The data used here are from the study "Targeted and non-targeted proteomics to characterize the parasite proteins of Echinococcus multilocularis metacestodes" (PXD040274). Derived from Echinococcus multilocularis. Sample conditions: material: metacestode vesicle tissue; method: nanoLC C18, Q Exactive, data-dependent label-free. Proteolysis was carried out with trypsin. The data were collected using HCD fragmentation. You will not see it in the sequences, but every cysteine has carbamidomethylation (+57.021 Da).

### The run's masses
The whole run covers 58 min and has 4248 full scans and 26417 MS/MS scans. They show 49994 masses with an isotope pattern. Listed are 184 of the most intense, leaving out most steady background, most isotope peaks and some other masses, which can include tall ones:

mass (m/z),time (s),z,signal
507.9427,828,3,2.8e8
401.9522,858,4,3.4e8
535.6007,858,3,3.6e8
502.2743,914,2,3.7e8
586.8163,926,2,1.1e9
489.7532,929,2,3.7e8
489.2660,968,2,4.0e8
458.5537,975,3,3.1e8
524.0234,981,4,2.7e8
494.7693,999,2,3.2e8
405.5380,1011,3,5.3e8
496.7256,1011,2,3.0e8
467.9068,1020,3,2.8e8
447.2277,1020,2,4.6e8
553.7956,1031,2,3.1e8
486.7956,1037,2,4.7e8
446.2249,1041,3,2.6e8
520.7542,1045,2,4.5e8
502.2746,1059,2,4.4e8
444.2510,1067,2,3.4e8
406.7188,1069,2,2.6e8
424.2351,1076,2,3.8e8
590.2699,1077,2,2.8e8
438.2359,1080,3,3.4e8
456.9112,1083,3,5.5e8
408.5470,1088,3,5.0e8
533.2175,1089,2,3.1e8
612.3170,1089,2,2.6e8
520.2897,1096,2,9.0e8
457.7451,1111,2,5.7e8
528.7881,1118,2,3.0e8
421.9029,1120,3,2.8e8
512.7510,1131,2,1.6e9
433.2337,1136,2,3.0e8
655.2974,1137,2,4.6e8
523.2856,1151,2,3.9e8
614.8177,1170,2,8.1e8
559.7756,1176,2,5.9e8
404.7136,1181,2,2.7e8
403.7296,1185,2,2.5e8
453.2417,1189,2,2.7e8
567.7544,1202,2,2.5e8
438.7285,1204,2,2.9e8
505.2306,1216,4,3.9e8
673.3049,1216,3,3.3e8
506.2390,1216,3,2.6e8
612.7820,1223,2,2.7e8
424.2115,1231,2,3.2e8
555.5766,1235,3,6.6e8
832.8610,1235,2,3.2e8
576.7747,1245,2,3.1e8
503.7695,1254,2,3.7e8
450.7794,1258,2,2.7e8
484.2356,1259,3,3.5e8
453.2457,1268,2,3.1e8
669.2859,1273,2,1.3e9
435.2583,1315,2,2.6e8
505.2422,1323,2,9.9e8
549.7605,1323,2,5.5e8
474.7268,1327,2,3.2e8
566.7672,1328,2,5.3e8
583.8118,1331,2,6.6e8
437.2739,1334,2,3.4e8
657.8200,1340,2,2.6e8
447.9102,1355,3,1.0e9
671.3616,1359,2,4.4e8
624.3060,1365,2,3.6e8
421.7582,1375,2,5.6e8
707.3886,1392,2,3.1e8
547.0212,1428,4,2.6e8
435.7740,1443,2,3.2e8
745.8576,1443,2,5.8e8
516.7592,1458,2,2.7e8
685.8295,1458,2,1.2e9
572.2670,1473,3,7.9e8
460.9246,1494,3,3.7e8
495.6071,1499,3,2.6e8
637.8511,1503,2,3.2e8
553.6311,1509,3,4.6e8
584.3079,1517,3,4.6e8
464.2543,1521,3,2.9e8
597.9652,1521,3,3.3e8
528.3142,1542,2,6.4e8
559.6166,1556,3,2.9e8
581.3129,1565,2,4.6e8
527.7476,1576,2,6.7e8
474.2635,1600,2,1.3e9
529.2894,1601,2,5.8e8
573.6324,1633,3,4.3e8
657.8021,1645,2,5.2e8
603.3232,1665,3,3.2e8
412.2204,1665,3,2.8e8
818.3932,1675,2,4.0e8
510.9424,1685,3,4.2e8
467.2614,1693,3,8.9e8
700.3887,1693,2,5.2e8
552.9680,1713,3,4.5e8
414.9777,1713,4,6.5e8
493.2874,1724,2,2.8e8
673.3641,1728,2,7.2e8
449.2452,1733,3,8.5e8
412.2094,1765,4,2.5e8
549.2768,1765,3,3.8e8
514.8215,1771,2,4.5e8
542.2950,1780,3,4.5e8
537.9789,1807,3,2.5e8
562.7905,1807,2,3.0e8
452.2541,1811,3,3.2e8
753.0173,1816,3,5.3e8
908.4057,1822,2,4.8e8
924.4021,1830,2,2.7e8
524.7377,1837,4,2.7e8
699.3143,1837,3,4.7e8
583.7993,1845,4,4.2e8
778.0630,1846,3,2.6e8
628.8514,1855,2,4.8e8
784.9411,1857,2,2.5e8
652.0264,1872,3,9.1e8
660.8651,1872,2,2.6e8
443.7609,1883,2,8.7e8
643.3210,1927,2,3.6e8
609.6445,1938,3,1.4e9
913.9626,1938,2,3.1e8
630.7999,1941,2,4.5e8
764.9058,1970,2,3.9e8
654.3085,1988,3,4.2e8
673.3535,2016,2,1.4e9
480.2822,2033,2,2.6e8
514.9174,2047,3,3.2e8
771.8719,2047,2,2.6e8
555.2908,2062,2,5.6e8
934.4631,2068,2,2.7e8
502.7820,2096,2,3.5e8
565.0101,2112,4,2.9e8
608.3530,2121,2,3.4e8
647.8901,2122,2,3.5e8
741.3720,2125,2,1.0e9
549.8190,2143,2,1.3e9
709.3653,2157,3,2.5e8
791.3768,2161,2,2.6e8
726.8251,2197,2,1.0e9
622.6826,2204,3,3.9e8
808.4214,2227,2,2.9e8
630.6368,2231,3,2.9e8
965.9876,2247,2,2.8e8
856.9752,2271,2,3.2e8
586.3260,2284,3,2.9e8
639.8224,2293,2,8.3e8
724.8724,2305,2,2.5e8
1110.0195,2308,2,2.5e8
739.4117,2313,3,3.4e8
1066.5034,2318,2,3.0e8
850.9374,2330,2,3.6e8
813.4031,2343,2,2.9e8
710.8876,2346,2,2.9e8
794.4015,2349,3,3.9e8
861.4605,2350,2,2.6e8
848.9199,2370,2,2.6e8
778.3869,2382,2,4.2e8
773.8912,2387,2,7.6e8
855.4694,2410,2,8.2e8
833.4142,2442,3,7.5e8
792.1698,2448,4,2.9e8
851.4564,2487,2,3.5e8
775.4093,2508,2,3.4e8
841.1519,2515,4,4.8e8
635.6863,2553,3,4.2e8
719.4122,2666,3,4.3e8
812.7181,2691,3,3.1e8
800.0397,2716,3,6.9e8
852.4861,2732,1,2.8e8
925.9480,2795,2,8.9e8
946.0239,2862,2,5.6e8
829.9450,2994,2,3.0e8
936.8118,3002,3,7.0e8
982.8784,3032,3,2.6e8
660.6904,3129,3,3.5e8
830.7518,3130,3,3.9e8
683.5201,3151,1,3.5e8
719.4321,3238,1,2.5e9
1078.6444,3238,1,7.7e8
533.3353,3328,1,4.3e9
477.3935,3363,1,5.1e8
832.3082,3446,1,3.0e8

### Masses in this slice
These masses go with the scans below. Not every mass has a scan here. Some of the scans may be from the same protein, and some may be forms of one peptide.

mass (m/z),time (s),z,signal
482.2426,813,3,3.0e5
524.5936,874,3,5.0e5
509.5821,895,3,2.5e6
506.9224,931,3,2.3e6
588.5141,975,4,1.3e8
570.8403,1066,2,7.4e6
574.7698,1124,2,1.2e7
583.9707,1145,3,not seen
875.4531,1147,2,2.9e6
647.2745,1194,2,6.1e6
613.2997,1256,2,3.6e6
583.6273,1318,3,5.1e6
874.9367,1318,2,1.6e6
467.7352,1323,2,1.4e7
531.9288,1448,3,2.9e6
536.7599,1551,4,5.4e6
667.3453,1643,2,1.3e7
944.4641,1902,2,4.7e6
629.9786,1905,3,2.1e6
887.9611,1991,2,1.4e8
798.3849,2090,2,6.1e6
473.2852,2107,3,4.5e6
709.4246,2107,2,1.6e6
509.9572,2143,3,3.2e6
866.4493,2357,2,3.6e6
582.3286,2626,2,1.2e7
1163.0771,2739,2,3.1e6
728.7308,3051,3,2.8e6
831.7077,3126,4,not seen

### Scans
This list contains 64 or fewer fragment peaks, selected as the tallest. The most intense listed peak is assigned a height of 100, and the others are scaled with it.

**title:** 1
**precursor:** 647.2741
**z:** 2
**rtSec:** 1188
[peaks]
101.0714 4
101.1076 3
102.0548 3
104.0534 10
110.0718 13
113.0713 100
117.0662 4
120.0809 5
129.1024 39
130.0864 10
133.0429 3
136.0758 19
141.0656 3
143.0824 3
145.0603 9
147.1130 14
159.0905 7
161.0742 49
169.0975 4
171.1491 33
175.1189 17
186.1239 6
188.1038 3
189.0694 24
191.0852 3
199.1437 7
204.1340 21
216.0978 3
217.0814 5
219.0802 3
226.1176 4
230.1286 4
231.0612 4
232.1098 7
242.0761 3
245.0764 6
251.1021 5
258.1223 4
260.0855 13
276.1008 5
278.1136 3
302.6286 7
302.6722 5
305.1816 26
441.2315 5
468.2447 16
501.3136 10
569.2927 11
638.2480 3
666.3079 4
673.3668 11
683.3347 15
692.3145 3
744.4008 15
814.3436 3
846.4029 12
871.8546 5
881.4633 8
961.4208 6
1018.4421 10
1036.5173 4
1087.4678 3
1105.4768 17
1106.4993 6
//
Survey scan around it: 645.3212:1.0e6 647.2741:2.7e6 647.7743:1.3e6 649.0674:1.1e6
Match: GMSGDYNTYTGK
Estimated probability: 99%
Annotated peaks: imm K at 101.1076, imm M at 104.0534, y1-H2O at 129.1024, y1-NH3 at 130.0864, imm Y at 136.0758, y1 at 147.1130, a2 at 161.0742, y2-H2O at 186.1239, b2 at 189.0694, y2 at 204.1340, internal SGD-H2O at 242.0761, internal SGD at 260.0855, b3 at 276.1008, y3 at 305.1816, y4 at 468.2447, y5 at 569.2927, y6-NH3 at 666.3079, y6 at 683.3347, y7 at 846.4029, y8 at 961.4208, y9 at 1018.4421, y10-H2O at 1087.4678, y10 at 1105.4768

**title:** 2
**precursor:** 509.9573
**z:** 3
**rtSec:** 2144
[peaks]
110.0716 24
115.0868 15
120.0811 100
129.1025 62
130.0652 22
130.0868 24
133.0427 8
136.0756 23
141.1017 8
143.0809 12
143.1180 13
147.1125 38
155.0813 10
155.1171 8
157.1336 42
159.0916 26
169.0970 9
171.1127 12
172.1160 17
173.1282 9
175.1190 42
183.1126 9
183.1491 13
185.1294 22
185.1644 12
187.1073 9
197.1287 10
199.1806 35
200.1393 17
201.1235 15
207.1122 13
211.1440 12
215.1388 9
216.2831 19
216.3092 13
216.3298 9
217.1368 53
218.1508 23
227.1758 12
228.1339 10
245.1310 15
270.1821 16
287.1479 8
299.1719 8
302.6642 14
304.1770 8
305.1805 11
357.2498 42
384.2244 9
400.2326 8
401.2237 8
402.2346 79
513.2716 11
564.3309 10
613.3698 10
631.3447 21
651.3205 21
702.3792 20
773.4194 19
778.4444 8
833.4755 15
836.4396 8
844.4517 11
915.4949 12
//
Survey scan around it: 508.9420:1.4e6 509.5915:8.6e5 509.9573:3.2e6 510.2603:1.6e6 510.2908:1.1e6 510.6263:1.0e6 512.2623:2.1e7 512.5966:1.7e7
Match: MLLGVVAAAATQPSAK
Estimated probability: 99%
Annotated peaks: y1-H2O at 129.1025, y1-NH3 at 130.0868, y1 at 147.1125, y2-H2O at 200.1393, y2-NH3 at 201.1235, a2 at 217.1368, y2 at 218.1508, b2 at 245.1310, internal LGV at 270.1821, y3 at 305.1805, y4-H2O at 384.2244, y4 at 402.2346, y5-NH3 at 513.2716, b6 at 613.3698, y6 at 631.3447, y7 at 702.3792, y8 at 773.4194, y9 at 844.4517, y10 at 915.4949

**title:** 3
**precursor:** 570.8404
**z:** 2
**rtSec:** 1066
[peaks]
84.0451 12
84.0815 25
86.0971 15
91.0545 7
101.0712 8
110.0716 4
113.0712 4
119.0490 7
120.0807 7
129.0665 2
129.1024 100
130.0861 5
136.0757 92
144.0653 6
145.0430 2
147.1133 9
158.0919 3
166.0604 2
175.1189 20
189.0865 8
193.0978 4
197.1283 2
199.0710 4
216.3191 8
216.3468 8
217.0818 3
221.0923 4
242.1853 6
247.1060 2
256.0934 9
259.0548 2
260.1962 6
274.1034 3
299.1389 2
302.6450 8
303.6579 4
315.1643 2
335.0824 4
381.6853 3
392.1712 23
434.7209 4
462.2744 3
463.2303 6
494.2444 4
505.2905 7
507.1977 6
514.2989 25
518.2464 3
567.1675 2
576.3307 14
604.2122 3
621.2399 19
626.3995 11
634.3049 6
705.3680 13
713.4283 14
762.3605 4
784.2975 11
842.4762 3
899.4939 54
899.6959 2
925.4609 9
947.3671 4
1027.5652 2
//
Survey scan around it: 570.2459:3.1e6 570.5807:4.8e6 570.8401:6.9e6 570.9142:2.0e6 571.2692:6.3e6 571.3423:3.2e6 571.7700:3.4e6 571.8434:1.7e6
Match: IKGESPVIAAR
Estimated probability: 99%
Annotated peaks: imm E-H2O at 84.0451, imm K-NH3 at 84.0815, imm L/I at 86.0971, y1-NH3 at 158.0919, y1 at 175.1189, b2 at 242.1853, internal KGE at 315.1643, y10-H2O(2+) at 505.2905, y10(2+) at 514.2989, y6 at 626.3995, y7 at 713.4283, y8 at 842.4762, y9 at 899.4939
Likely also present: DTGYEAAMKR (2+, m/z 571.27): b2 at 217.0818, b3 at 274.1034, y5 at 576.3307, y6 at 705.3680, y8 at 925.4609

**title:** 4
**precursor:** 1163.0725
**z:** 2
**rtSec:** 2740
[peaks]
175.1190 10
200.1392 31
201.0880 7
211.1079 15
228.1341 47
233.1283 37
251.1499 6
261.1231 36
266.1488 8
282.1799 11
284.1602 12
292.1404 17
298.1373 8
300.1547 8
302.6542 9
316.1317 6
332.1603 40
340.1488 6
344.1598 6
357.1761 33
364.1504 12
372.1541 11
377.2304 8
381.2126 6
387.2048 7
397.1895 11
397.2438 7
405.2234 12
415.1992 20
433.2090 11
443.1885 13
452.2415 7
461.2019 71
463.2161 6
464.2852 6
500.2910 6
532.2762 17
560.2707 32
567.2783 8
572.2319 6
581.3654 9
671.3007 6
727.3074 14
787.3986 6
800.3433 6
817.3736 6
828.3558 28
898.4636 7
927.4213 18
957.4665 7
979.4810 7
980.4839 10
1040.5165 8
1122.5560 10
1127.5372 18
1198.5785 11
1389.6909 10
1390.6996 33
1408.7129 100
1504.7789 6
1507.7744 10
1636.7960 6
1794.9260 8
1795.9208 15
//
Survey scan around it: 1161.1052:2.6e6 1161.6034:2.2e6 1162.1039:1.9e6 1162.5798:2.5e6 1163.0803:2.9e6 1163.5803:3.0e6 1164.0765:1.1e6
Match: no reliable match

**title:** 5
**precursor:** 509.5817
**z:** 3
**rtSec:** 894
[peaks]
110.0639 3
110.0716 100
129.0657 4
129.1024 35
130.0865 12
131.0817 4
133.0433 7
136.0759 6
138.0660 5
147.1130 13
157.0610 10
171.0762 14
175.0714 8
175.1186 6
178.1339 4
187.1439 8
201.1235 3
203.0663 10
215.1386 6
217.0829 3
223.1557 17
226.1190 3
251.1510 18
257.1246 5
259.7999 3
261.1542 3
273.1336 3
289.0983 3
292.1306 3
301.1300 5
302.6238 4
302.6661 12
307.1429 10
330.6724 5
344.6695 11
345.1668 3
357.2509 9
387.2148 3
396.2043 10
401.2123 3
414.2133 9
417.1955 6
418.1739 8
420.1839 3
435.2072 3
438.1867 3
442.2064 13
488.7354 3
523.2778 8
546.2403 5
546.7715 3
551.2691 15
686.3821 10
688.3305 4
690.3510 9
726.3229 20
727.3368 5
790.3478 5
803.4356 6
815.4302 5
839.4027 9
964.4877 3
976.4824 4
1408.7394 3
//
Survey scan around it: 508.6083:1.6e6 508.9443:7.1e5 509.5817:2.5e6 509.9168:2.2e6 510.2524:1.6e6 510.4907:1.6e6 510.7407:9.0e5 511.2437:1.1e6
Match: HLYHHLYQQCK
Estimated probability: 99%
Annotated peaks: imm H at 110.0716, y1-H2O at 129.1024, y1-NH3 at 130.0865, imm C(cam) at 133.0433, imm Y at 136.0759, y1 at 147.1130, a2 at 223.1557, b2 at 251.1510, internal QQ at 257.1246, internal YH-CO at 273.1336, internal QC at 289.0983, internal YQ at 292.1306, internal YH at 301.1300, y2 at 307.1429, b5(2+) at 344.6695, b3-H2O at 396.2043, b6(2+) at 401.2123, b3 at 414.2133, y3-NH3 at 418.1739, y3 at 435.2072, internal YHH at 438.1867, y7(2+) at 488.7354, a4 at 523.2778, y4-NH3 at 546.2403, b8(2+) at 546.7715, b4 at 551.2691, b5 at 688.3305, y5 at 726.3229, y6 at 839.4027, b7 at 964.4877, y7 at 976.4824

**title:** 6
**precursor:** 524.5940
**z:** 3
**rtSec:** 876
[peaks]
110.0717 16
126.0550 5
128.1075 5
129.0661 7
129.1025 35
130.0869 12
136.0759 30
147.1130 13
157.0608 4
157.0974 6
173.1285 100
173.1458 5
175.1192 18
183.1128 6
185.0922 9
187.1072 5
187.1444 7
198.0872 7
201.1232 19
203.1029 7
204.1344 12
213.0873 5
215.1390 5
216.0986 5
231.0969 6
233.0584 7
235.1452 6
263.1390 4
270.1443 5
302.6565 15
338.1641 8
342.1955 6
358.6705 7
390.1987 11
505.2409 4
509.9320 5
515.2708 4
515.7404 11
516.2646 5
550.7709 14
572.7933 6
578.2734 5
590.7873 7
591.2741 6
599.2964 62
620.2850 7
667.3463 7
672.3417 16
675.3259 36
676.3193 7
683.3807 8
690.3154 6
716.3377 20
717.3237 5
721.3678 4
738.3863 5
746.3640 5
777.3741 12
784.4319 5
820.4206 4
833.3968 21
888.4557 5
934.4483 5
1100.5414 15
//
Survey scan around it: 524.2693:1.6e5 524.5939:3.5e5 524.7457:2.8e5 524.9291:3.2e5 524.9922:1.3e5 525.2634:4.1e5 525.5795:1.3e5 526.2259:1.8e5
Match: SISSPPDNANAKGEGK
Estimated probability: 90%
Annotated peaks: y1-H2O at 129.1025, y1-NH3 at 130.0869, y1 at 147.1130, a2 at 173.1285, b2-H2O at 183.1128, y2-NH3 at 187.1072, b2 at 201.1232, y2 at 204.1344, b3-H2O at 270.1443, y4 at 390.1987, y11(2+) at 550.7709, y12-NH3(2+) at 590.7873, y12(2+) at 599.2964, y9 at 888.4557, y11 at 1100.5414

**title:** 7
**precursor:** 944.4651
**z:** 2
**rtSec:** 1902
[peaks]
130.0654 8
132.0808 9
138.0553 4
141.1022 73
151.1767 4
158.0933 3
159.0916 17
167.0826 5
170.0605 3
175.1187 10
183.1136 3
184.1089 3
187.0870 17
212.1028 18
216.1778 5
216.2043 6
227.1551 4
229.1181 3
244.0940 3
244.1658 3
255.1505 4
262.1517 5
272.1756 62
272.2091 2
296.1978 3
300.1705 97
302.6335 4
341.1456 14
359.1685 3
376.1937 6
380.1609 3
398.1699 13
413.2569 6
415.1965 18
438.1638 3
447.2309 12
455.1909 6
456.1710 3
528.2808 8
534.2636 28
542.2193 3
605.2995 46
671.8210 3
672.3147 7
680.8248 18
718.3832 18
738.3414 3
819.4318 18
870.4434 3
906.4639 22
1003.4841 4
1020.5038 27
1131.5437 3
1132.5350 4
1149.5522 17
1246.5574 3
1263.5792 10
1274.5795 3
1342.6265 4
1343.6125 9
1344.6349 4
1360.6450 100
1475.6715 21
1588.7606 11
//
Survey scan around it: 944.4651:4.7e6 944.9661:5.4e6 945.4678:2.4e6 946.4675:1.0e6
Match: IWLDPNENSTIASANSR
Estimated probability: 99%
Annotated peaks: y1-NH3 at 158.0933, imm W at 159.0916, y1 at 175.1187, internal PN-CO at 184.1089, internal PN at 212.1028, internal LD at 229.1181, internal NE at 244.0940, y2 at 262.1517, a2 at 272.1756, b2 at 300.1705, internal PNE at 341.1456, y3-NH3 at 359.1685, y3 at 376.1937, b3 at 413.2569, internal WLD at 415.1965, y4 at 447.2309, internal PNEN at 455.1909, internal DPNE at 456.1710, b4 at 528.2808, y5 at 534.2636, internal PNENS at 542.2193, y6 at 605.2995, y13-H2O(2+) at 671.8210, y13-NH3(2+) at 672.3147, y13(2+) at 680.8248, y7 at 718.3832, y14(2+) at 738.3414, y8 at 819.4318, y9 at 906.4639, y10-NH3 at 1003.4841, y10 at 1020.5038, y11-H2O at 1131.5437, y11 at 1149.5522, y12-NH3 at 1246.5574, y13-H2O at 1342.6265, y13-NH3 at 1343.6125, y13 at 1360.6450, y14 at 1475.6715, y15 at 1588.7606

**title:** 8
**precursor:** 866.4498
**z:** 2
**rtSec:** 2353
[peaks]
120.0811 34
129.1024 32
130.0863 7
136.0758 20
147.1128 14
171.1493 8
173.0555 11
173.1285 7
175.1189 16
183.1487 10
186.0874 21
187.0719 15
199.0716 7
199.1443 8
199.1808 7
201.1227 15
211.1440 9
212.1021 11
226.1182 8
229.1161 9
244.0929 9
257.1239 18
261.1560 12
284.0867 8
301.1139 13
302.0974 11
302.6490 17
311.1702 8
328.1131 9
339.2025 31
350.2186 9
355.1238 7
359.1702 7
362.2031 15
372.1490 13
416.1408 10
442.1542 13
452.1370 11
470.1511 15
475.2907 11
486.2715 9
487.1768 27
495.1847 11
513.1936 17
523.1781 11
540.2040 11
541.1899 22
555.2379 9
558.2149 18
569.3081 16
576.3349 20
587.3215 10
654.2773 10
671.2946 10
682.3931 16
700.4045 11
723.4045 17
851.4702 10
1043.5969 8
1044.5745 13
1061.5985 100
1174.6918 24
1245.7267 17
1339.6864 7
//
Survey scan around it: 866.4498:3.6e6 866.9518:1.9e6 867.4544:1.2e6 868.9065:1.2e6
Match: DGENAALPLQFTLTNK
Estimated probability: 99%
Annotated peaks: imm F at 120.0811, y1-H2O at 129.1024, y1-NH3 at 130.0863, y1 at 147.1128, b2 at 173.0555, internal LP-CO at 183.1487, internal NA at 186.0874, internal GE at 187.0719, internal LP at 211.1440, internal EN at 244.0929, internal NAA at 257.1239, y2 at 261.1560, b3-H2O at 284.0867, internal GEN at 301.1139, b3 at 302.0974, internal PLQ at 339.2025, y3 at 362.2031, internal GENA at 372.1490, b4 at 416.1408, b5-NH3 at 470.1511, y4 at 475.2907, internal PLQF at 486.2715, b5 at 487.1768, b6-H2O at 540.2040, b6-NH3 at 541.1899, b6 at 558.2149, y5 at 576.3349, internal PLQFT at 587.3215, b7-NH3 at 654.2773, b7 at 671.2946, internal PLQFTL at 700.4045, y6 at 723.4045, y7 at 851.4702, y9-H2O at 1043.5969, y9-NH3 at 1044.5745, y9 at 1061.5985, y10 at 1174.6918, y11 at 1245.7267

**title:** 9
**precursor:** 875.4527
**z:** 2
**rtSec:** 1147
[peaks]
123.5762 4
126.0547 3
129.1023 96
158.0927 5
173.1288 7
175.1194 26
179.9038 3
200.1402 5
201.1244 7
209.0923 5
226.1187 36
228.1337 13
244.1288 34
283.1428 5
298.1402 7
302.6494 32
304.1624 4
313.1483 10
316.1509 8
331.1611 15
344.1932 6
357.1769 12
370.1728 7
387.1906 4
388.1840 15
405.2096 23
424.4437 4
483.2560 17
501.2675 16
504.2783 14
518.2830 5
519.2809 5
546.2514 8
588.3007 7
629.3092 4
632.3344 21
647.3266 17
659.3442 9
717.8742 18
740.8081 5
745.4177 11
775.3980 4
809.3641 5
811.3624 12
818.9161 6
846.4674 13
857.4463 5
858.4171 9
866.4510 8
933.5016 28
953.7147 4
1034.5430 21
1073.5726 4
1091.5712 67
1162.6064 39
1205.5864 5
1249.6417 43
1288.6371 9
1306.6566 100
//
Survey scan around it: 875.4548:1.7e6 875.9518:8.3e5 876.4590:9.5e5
Match: ISDKGSAGTSTIQVTER
Estimated probability: 99%
Annotated peaks: y1-NH3 at 158.0927, a2 at 173.1288, y1 at 175.1194, internal QV-CO at 200.1402, b2 at 201.1244, internal QV at 228.1337, internal DK at 244.1288, b3-H2O at 298.1402, y2 at 304.1624, b3 at 316.1509, internal SDK at 331.1611, internal KGSA at 344.1932, y3-NH3 at 388.1840, y3 at 405.2096, b5-H2O at 483.2560, b5 at 501.2675, y4 at 504.2783, b6 at 588.3007, y5 at 632.3344, b7 at 659.3442, y14(2+) at 717.8742, y6 at 745.4177, y15(2+) at 775.3980, y16(2+) at 818.9161, y7 at 846.4674, parent-H2O(2+) at 866.4510, y8 at 933.5016, y9 at 1034.5430, y10 at 1091.5712, y11 at 1162.6064, y12 at 1249.6417, y13 at 1306.6566

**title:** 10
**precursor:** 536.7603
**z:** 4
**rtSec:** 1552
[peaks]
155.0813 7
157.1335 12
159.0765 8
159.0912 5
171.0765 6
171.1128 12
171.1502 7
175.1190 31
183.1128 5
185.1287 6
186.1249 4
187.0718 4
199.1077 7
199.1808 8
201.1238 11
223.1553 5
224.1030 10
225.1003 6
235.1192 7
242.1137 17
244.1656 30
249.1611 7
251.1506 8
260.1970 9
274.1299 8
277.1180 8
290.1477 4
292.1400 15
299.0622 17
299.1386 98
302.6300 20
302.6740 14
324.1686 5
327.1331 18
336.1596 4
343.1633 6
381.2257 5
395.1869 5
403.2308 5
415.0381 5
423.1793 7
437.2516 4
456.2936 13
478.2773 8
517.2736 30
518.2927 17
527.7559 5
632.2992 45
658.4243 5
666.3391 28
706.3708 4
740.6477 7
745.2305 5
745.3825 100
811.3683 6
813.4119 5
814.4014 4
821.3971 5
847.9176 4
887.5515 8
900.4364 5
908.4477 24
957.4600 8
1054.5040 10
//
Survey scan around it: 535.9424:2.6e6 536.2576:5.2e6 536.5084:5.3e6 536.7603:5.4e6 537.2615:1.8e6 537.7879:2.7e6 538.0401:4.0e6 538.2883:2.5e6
Match: ASTPTFSHTASPGSFMGPHPK isolated at M+2
Estimated probability: 90%
Annotated peaks: b2 at 159.0765, b3-H2O at 242.1137, y2 at 244.1656, y3 at 381.2257, y4 at 478.2773, y10(2+) at 527.7559, y6 at 666.3391, b8-H2O at 811.3683, y7 at 813.4119, y8 at 900.4364, y9 at 957.4600, y10 at 1054.5040

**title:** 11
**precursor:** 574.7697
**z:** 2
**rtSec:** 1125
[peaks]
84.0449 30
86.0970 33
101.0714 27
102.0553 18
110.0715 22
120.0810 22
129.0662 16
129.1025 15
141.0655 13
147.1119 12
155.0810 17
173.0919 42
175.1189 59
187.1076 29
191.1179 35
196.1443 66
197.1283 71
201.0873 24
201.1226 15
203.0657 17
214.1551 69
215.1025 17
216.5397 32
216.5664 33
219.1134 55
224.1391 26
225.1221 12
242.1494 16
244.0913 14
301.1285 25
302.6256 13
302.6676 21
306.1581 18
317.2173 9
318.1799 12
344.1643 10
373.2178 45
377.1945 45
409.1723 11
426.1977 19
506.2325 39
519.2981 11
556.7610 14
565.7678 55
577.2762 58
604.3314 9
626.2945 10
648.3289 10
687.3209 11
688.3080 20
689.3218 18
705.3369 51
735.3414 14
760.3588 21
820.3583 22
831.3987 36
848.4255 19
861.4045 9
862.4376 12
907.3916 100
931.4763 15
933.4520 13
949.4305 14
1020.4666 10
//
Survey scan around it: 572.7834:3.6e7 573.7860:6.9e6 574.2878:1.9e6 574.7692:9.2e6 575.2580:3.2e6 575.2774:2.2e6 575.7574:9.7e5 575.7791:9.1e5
Match: QLSDQAEAMR
Estimated probability: 99%
Annotated peaks: imm E-H2O at 84.0449, imm L/I at 86.0970, a1 at 101.0714, imm E at 102.0553, internal AE-CO at 173.0919, y1 at 175.1189, internal AE at 201.0873, internal LS at 201.1226, internal SD at 203.0657, a2 at 214.1551, b2-H2O at 224.1391, b2-NH3 at 225.1221, b2 at 242.1494, internal DQ at 244.0913, y2 at 306.1581, y6-H2O(2+) at 344.1643, y3 at 377.1945, b4-H2O at 426.1977, y4 at 506.2325, parent-H2O(2+) at 565.7678, y5 at 577.2762, y6-H2O at 687.3209, y6-NH3 at 688.3080, y6 at 705.3369, y7 at 820.3583, y8 at 907.3916, y9 at 1020.4666
Likely also present: AFVAASNDPTR (2+, m/z 574.79): b2 at 219.1134, b3 at 318.1799, y3 at 373.2178, y6 at 689.3218, y7 at 760.3588

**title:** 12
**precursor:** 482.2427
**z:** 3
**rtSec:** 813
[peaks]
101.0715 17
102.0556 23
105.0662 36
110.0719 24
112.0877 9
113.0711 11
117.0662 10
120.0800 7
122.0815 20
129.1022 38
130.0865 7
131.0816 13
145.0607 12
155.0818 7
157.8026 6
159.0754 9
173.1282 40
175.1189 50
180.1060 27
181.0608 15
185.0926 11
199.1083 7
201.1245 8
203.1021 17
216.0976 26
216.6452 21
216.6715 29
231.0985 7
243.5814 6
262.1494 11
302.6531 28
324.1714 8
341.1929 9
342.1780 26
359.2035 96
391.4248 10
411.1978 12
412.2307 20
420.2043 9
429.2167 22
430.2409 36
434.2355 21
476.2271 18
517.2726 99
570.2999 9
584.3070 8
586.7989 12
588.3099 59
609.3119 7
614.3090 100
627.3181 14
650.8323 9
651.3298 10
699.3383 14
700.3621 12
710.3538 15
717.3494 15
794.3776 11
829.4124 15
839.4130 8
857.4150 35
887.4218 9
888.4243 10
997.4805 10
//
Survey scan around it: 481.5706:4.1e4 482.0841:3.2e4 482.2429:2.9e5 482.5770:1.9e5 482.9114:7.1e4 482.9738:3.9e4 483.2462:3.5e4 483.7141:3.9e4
Match: GSQRPTTEASAPSR
Estimated probability: 99%
Annotated peaks: imm Q at 101.0715, imm E at 102.0556, imm R-NH3 at 112.0877, a2 at 117.0662, internal AS-CO at 131.0816, b2 at 145.0607, internal AS at 159.0754, y1 at 175.1189, y3(2+) at 180.1060, internal PS at 185.0926, internal PT at 199.1083, internal TT at 203.1021, internal SQ at 216.0976, internal TE at 231.0985, y2 at 262.1494, y3-H2O at 341.1929, y3-NH3 at 342.1780, y3 at 359.2035, y4-H2O at 412.2307, b8-H2O(2+) at 420.2043, b4 at 429.2167, y4 at 430.2409, y5 at 517.2726, y6-H2O at 570.2999, y11(2+) at 586.7989, y6 at 588.3099, b6-H2O at 609.3119, b6 at 627.3181, y12(2+) at 650.8323, y12(2+) 13C at 651.3298, y7-H2O at 699.3383, b7-H2O at 710.3538, y7 at 717.3494, a8 at 829.4124, b8-H2O at 839.4130, b8 at 857.4150, b10-H2O at 997.4805

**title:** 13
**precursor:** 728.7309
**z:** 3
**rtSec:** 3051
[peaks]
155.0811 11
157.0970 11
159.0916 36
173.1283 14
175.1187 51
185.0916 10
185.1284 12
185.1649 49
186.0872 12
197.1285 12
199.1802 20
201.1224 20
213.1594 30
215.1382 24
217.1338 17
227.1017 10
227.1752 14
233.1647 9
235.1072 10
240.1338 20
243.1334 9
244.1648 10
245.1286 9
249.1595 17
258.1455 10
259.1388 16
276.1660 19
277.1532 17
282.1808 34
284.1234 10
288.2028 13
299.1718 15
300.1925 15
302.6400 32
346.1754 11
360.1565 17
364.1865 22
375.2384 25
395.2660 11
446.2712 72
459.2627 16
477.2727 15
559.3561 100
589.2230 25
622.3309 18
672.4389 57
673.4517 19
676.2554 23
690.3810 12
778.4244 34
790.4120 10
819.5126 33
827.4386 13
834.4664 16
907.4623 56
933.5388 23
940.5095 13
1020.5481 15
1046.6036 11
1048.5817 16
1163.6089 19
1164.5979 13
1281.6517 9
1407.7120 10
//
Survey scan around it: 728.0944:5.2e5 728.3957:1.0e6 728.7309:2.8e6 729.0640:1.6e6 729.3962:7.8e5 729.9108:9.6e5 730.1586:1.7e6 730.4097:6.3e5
Match: none found

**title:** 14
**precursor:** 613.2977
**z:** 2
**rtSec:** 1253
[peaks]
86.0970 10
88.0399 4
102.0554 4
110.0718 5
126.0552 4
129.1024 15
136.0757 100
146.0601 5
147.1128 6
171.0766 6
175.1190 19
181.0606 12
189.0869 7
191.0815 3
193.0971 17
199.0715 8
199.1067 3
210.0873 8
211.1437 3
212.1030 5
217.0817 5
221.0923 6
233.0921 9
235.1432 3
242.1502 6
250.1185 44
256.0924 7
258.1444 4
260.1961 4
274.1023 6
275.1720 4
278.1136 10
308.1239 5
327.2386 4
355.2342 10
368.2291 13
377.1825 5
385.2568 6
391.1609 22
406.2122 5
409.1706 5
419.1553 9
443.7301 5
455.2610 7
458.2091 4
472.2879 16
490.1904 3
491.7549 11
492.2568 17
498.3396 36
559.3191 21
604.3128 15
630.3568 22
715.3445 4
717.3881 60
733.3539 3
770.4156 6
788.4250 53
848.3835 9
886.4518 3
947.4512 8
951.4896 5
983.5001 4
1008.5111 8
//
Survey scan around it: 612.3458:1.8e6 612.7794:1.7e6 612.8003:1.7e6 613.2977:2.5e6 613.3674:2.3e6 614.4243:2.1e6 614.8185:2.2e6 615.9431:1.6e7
Match: ESGYASASPLSR isolated at M+1
Estimated probability: 90%
Annotated peaks: imm L/I at 86.0970, a1 at 102.0554, imm Y at 136.0757, y1 at 175.1190, a2 at 189.0869, internal GY-CO at 193.0971, b2-H2O at 199.0715, internal PL at 211.1437, b2 at 217.0817, internal GY at 221.0923, b3-H2O at 256.0924, b3 at 274.1023, internal SGY at 308.1239, b4-H2O at 419.1553, y4-NH3 at 455.2610, y4 at 472.2879, b5-H2O at 490.1904, y5 at 559.3191, y6 at 630.3568, y7 at 717.3881, y8-H2O at 770.4156, y8 at 788.4250, y9 at 951.4896, y10 at 1008.5111
Likely also present: NYVDEPTMQK (2+, m/z 612.78): y1 at 147.1128, y2 at 275.1720, b2 at 278.1136, b3 at 377.1825, y3 at 406.2122, y5 at 604.3128, y6 at 733.3539, y7 at 848.3835, y8 at 947.4512

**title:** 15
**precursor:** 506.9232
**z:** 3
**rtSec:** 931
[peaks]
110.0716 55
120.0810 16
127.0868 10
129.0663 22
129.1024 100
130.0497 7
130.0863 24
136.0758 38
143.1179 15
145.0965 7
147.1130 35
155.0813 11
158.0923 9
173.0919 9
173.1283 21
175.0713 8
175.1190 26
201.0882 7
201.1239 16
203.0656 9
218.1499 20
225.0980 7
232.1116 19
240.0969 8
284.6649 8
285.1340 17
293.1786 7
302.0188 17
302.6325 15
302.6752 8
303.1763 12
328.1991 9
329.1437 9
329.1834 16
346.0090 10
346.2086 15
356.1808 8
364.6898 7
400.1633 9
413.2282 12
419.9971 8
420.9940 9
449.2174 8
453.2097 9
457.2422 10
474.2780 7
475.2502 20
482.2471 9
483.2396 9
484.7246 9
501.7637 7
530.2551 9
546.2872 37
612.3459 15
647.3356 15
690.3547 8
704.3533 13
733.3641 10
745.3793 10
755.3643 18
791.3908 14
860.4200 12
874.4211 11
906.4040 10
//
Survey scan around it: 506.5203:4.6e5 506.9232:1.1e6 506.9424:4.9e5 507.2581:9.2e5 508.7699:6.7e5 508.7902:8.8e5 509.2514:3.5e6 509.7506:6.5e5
Match: KFHSLDSGTAEQAK
Estimated probability: 99%
Annotated peaks: imm H at 110.0716, imm F at 120.0810, y1-H2O at 129.1024, y1-NH3 at 130.0863, y1 at 147.1130, y2-NH3 at 201.1239, y2 at 218.1499, y3-H2O at 328.1991, internal AEQ at 329.1437, y3-NH3 at 329.1834, y3 at 346.2086, b6-NH3(2+) at 356.1808, b6(2+) at 364.6898, b3 at 413.2282, internal HSLD at 453.2097, y4-H2O at 457.2422, y4 at 475.2502, b4-H2O at 482.2471, b4-NH3 at 483.2396, y5 at 546.2872, y6 at 647.3356, y7 at 704.3533, y8 at 791.3908

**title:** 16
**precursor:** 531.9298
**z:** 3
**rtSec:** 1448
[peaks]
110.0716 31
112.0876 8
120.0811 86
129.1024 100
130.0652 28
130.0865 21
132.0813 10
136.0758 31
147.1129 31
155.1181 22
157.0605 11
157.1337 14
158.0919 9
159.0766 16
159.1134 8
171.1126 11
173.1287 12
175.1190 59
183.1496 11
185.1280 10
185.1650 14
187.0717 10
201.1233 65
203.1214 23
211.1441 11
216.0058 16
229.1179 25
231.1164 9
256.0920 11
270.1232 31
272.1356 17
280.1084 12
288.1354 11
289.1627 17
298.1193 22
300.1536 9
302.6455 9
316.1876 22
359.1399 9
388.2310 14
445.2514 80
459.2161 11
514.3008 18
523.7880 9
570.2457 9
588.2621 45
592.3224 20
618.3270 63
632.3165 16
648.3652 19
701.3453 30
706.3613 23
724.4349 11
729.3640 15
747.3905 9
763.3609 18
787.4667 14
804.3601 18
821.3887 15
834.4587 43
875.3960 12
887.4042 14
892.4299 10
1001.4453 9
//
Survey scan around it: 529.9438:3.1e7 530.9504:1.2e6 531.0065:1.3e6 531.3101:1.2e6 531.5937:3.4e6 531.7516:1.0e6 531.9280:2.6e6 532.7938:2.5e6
Match: KGDSAEIADNFGVNR isolated at M+1
Estimated probability: 99%
Annotated peaks: imm R-NH3 at 112.0876, imm F at 120.0811, y1-NH3 at 158.0919, y1 at 175.1190, y2-NH3 at 272.1356, y2 at 289.1627, internal IAD at 300.1536, y3 at 388.2310, y4 at 445.2514, b5 at 459.2161, b6-H2O at 570.2457, b6 at 588.2621, y5 at 592.3224, b7 at 701.3453, y6 at 706.3613, y7-NH3 at 804.3601, y7 at 821.3887, y8-NH3 at 875.3960, b9 at 887.4042, y8 at 892.4299, b10 at 1001.4453

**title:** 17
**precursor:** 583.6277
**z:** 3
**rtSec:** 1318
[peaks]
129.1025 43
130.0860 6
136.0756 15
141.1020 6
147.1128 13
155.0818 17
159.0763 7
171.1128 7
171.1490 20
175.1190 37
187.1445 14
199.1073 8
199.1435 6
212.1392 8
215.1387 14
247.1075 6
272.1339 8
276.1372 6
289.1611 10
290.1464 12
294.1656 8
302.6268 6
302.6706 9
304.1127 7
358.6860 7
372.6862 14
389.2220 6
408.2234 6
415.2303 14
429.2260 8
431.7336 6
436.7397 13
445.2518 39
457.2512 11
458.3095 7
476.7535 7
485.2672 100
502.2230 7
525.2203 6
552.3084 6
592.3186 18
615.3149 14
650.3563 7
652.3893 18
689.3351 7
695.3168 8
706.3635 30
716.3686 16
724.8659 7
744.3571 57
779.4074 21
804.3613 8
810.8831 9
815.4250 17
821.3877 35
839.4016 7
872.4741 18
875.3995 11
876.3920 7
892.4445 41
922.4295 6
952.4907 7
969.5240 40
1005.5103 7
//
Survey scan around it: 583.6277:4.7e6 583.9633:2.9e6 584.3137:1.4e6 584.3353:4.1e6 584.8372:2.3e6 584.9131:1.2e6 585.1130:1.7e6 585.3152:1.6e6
Match: RKGDSAEIADNFGVNR
Estimated probability: 98%
Annotated peaks: y1 at 175.1190, y2-NH3 at 272.1339, y2 at 289.1611, b7(2+) at 372.6862, b8(2+) at 429.2260, y4 at 445.2518, b4 at 457.2512, y5 at 592.3186, b6 at 615.3149, y6-NH3 at 689.3351, y13-H2O(2+) at 695.3168, y6 at 706.3635, a7 at 716.3686, b7 at 744.3571, y7-NH3 at 804.3613, y7 at 821.3877, y8-NH3 at 875.3995, y9 at 1005.5103

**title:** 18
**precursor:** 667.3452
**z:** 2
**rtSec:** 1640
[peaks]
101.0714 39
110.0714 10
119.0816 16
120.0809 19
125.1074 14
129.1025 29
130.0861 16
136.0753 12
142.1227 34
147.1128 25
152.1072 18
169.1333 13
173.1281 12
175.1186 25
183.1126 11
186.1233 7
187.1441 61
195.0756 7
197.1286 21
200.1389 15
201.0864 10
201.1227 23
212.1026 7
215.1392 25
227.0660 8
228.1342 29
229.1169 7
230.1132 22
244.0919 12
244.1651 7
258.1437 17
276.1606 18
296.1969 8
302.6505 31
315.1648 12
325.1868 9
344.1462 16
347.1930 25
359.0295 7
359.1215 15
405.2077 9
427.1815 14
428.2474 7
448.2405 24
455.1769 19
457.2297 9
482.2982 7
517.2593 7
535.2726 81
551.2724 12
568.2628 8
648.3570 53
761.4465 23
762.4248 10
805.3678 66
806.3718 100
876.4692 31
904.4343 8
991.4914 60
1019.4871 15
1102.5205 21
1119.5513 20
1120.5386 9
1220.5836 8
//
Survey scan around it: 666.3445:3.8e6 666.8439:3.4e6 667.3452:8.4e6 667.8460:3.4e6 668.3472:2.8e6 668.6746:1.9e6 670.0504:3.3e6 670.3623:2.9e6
Match: LTQDDLLSTAEK
Estimated probability: 99%
Annotated peaks: imm Q at 101.0714, y1-H2O at 129.1025, y1-NH3 at 130.0861, y1 at 147.1128, a2 at 187.1441, b2-H2O at 197.1286, internal AE at 201.0864, internal TQ-H2O at 212.1026, b2 at 215.1392, internal DL at 229.1169, internal TQ at 230.1132, internal QD at 244.0919, y2-H2O at 258.1437, b3-H2O at 325.1868, internal DDL at 344.1462, y3 at 347.1930, internal QDD at 359.1215, y4 at 448.2405, internal DDLL at 457.2297, y5-H2O at 517.2593, y5 at 535.2726, y10-H2O(2+) at 551.2724, y6 at 648.3570, y7 at 761.4465, y8 at 876.4692, y9 at 991.4914, y10-NH3 at 1102.5205, y10 at 1119.5513
Likely also present: LSLNVPSTDETR (2+, m/z 666.34): y1 at 175.1186, b2 at 201.1227, y3 at 405.2077, b4 at 428.2474, y7 at 805.3678, y8 at 904.4343

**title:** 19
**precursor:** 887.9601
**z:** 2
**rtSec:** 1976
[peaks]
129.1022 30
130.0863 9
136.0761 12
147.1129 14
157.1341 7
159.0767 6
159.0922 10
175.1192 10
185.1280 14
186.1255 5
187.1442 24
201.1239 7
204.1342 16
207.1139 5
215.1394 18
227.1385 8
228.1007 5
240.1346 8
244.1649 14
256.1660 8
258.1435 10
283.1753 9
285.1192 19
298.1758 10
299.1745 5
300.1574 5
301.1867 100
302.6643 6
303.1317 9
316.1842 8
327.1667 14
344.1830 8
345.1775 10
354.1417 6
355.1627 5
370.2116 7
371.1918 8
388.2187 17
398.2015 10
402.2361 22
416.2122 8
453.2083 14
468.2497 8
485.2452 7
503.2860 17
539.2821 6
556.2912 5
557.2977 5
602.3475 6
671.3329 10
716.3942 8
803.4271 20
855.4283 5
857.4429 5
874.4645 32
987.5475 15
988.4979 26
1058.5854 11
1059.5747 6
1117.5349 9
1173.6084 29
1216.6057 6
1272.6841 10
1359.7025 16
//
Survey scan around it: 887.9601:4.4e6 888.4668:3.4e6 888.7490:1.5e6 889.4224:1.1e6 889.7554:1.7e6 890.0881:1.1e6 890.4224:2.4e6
Match: ASSGLSVDALASNVTTPGK
Estimated probability: 99%
Annotated peaks: y1-H2O at 129.1022, y1-NH3 at 130.0863, y1 at 147.1129, internal AL-CO at 157.1341, b2 at 159.0767, internal AL at 185.1280, y2-H2O at 186.1255, internal LS at 201.1239, y2 at 204.1342, b3-H2O at 228.1007, internal SGL-H2O at 240.1346, internal ALA at 256.1660, internal SGL at 258.1435, y3-H2O at 283.1753, b4-H2O at 285.1192, internal DAL at 300.1574, y3 at 301.1867, b4 at 303.1317, internal SSGL at 345.1775, internal DALA at 371.1918, a5 at 388.2187, b5-H2O at 398.2015, y4 at 402.2361, b5 at 416.2122, y5 at 503.2860, y6 at 602.3475, y7 at 716.3942, y8 at 803.4271, y9-NH3 at 857.4429, y9 at 874.4645, y10 at 987.5475, y11 at 1058.5854, y12 at 1173.6084, y13 at 1272.6841, y14 at 1359.7025

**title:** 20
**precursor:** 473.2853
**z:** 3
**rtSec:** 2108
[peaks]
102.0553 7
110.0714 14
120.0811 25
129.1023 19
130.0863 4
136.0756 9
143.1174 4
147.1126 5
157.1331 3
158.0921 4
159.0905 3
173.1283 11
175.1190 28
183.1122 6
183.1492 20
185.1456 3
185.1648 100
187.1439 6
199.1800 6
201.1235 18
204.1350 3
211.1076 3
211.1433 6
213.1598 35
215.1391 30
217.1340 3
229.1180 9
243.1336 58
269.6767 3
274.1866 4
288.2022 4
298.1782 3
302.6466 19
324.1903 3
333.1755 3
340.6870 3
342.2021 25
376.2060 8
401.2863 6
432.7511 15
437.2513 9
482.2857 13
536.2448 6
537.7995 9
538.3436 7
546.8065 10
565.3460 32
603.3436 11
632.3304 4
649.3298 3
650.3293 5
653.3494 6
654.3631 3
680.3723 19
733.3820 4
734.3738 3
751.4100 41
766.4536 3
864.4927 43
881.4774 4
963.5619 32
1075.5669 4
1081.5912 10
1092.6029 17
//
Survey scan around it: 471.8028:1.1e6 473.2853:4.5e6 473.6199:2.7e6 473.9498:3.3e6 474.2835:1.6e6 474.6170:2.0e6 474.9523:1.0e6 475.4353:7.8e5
Match: IVIEVLADKYVR
Estimated probability: 99%
Annotated peaks: imm E at 102.0553, imm Y at 136.0756, y1-NH3 at 158.0921, y1 at 175.1190, a2 at 185.1648, internal EV-CO at 201.1235, internal EV-H2O at 211.1076, b2 at 213.1598, internal IE-CO at 215.1391, internal EV at 229.1180, internal IE at 243.1336, y2 at 274.1866, internal VIE-H2O at 324.1903, y5(2+) at 340.6870, internal VIE at 342.2021, y6(2+) at 376.2060, y7(2+) at 432.7511, y3 at 437.2513, y8(2+) at 482.2857, y9-H2O(2+) at 537.7995, y9(2+) at 546.8065, y4 at 565.3460, y10(2+) at 603.3436, y5 at 680.3723, y6 at 751.4100, y7 at 864.4927, y8 at 963.5619, y9 at 1092.6029

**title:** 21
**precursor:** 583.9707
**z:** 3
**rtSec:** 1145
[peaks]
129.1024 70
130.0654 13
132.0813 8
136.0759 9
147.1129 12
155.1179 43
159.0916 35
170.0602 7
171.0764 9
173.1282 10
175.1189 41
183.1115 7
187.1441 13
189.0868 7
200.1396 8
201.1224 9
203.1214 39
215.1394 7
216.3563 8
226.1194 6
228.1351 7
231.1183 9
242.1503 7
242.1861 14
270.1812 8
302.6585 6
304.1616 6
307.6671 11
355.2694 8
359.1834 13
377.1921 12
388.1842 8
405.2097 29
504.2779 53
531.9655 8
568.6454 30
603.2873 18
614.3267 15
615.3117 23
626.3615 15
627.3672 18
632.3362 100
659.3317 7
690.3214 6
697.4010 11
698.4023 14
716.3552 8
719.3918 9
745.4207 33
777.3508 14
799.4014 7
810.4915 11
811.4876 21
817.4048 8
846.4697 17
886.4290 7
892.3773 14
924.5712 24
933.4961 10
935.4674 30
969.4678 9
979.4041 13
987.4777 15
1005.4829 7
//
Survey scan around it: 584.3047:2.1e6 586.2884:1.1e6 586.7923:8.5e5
The same neutral mass as scan 9, in a different charge state and at about the same time. Shared peaks include that scan's y1, y2, y3, y4, y5, y6, y7 and y8.
Match: ISDKGSAGTSTIQVTER
Estimated probability: 99%
Annotated peaks: internal TS-H2O at 171.0764, a2 at 173.1282, y1 at 175.1189, b2-H2O at 183.1115, internal TI-CO at 187.1441, internal TS at 189.0868, internal QV-CO at 200.1396, b2 at 201.1224, internal TI at 215.1394, internal QV at 228.1351, internal IQ at 242.1503, y2 at 304.1616, y5-H2O(2+) at 307.6671, y3-NH3 at 388.1842, y3 at 405.2097, y4 at 504.2779, y5-H2O at 614.3267, y5-NH3 at 615.3117, y5 at 632.3362, b7 at 659.3317, b8 at 716.3552, y6 at 745.4207, b9-H2O at 799.4014, b9 at 817.4048, y7 at 846.4697, b10-H2O at 886.4290, y8 at 933.4961, b11-H2O at 987.4777, b11 at 1005.4829

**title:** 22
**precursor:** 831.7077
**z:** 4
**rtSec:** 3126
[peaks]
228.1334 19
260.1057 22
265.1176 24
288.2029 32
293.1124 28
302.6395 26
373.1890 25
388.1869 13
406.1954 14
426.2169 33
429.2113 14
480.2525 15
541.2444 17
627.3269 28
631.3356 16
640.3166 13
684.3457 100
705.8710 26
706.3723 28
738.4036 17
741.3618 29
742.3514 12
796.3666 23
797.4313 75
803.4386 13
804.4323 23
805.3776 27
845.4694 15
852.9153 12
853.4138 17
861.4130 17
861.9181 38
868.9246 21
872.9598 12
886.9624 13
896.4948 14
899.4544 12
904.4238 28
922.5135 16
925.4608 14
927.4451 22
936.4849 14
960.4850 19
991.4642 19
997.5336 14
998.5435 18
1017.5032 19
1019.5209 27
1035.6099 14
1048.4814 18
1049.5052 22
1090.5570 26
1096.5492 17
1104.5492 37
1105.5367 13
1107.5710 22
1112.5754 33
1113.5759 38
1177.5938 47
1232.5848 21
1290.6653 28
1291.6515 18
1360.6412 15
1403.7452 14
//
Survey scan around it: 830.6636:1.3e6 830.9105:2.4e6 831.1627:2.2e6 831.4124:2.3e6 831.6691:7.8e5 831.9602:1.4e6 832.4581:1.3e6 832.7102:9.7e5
Match: LAPVGGSGLLGLVGLGLLGYGVQQSLYTVDGGHR
Estimated probability: 90%
Annotated peaks: y4 at 426.2169, y5 at 541.2444, y6 at 640.3166, y7 at 741.3618, y33(4+) at 803.4386, y16(2+) at 868.9246, y8 at 904.4238, y17(2+) at 925.4608, y9 at 1017.5032, b12 at 1035.6099, y10 at 1104.5492, y11 at 1232.5848, y12 at 1360.6412

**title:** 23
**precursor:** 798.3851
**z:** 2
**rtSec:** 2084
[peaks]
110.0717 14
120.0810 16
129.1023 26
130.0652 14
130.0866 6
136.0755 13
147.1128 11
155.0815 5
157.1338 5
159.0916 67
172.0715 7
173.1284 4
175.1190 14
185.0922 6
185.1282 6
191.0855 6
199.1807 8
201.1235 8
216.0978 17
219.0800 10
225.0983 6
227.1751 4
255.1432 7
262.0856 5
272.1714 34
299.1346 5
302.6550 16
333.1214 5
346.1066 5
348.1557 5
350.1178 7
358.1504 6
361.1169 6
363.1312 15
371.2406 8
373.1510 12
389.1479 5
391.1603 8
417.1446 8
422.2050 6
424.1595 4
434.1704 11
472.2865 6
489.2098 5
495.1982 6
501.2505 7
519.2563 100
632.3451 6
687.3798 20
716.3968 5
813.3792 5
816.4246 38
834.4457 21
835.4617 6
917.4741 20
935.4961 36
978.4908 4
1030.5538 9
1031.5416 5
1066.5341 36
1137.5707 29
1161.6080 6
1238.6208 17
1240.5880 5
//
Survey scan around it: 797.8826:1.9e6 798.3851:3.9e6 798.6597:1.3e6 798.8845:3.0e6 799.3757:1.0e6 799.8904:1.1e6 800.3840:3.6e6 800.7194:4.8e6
Match: GNWTAMTFSQTVPR
Estimated probability: 99%
Annotated peaks: imm F at 120.0810, imm W at 159.0916, b2 at 172.0715, internal TV-CO at 173.1284, y1 at 175.1190, internal TV at 201.1235, internal SQ at 216.0978, y2-NH3 at 255.1432, y2 at 272.1714, b3 at 358.1504, y3 at 371.2406, y4 at 472.2865, y6 at 687.3798, y7 at 834.4457, y8 at 935.4961, y9 at 1066.5341, y10 at 1137.5707, y11 at 1238.6208

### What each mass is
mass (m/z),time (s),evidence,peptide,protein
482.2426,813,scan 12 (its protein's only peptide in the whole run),GSQRPTTEASAPSR,1-phosphatidylinositol 4-kinase (A0A068Y6L0) (rests on one peptide)
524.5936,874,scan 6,SISSPPDNANAKGEGK,Galectin carbohydrate recognition domain (A0A087W1R9)
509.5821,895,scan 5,HLYHHLYQQCK,Ribosomal protein L19 (A0A068YD60)
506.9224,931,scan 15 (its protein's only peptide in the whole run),KFHSLDSGTAEQAK,Expressed conserved protein (A0A068Y694) (rests on one peptide)
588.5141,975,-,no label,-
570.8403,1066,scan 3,IKGESPVIAAR,Galectin carbohydrate recognition domain (A0A087W1R9)
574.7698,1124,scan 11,QLSDQAEAMR,Ribosomal protein L19 (A0A068YD60)
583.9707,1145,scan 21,ISDKGSAGTSTIQVTER,Galectin carbohydrate recognition domain (A0A087W1R9)
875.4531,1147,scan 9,ISDKGSAGTSTIQVTER,Galectin carbohydrate recognition domain (A0A087W1R9)
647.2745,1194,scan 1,GMSGDYNTYTGK,Galectin carbohydrate recognition domain (A0A087W1R9)
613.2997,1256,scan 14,ESGYASASPLSR isolated at M+1,-
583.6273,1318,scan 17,RKGDSAEIADNFGVNR,Galectin carbohydrate recognition domain (A0A087W1R9)
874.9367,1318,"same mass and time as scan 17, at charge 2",RKGDSAEIADNFGVNR,Galectin carbohydrate recognition domain (A0A087W1R9)
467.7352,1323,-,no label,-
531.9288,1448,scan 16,KGDSAEIADNFGVNR isolated at M+1,Galectin carbohydrate recognition domain (A0A087W1R9)
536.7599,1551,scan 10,ASTPTFSHTASPGSFMGPHPK isolated at M+2,Galectin carbohydrate recognition domain (A0A087W1R9)
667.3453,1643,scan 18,LTQDDLLSTAEK,Galectin carbohydrate recognition domain (A0A087W1R9)
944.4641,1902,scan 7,IWLDPNENSTIASANSR,Ribosomal protein L19 (A0A068YD60)
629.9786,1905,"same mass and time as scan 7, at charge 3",IWLDPNENSTIASANSR,Ribosomal protein L19 (A0A068YD60)
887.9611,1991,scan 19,ASSGLSVDALASNVTTPGK,Galectin carbohydrate recognition domain (A0A087W1R9)
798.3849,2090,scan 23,GNWTAMTFSQTVPR,Galectin carbohydrate recognition domain (A0A087W1R9)
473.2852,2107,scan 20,IVIEVLADKYVR,Galectin carbohydrate recognition domain (A0A087W1R9)
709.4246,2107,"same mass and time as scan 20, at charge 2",IVIEVLADKYVR,Galectin carbohydrate recognition domain (A0A087W1R9)
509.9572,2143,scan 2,MLLGVVAAAATQPSAK,Ribosomal protein L19 (A0A068YD60)
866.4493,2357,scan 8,DGENAALPLQFTLTNK,Galectin carbohydrate recognition domain (A0A087W1R9)
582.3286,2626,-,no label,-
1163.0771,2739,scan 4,no label,-
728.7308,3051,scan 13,no label,-
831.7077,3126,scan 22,LAPVGGSGLLGLVGLGLLGYGVQQSLYTVDGGHR,Prohibitin (A0A068XY19)

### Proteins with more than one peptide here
- Scans 1, 3, 6, 8, 9, 10, 16, 17, 18, 19, 20, 21 and 23: 12 peptides of Galectin carbohydrate recognition domain (EmuJ_000226500, A0A087W1R9). These scans cover residues 41-82, 240-258, 359-374, 422-438, 468-488, 582-592, 644-671 and 679-690 of its 1291 residues.
- Scans 2, 5, 7 and 11: 4 peptides of Ribosomal protein L19 (EmuJ_000772100, A0A068YD60). These scans cover residues 22-38, 118-128, 154-163 and 184-199 of its 330 residues.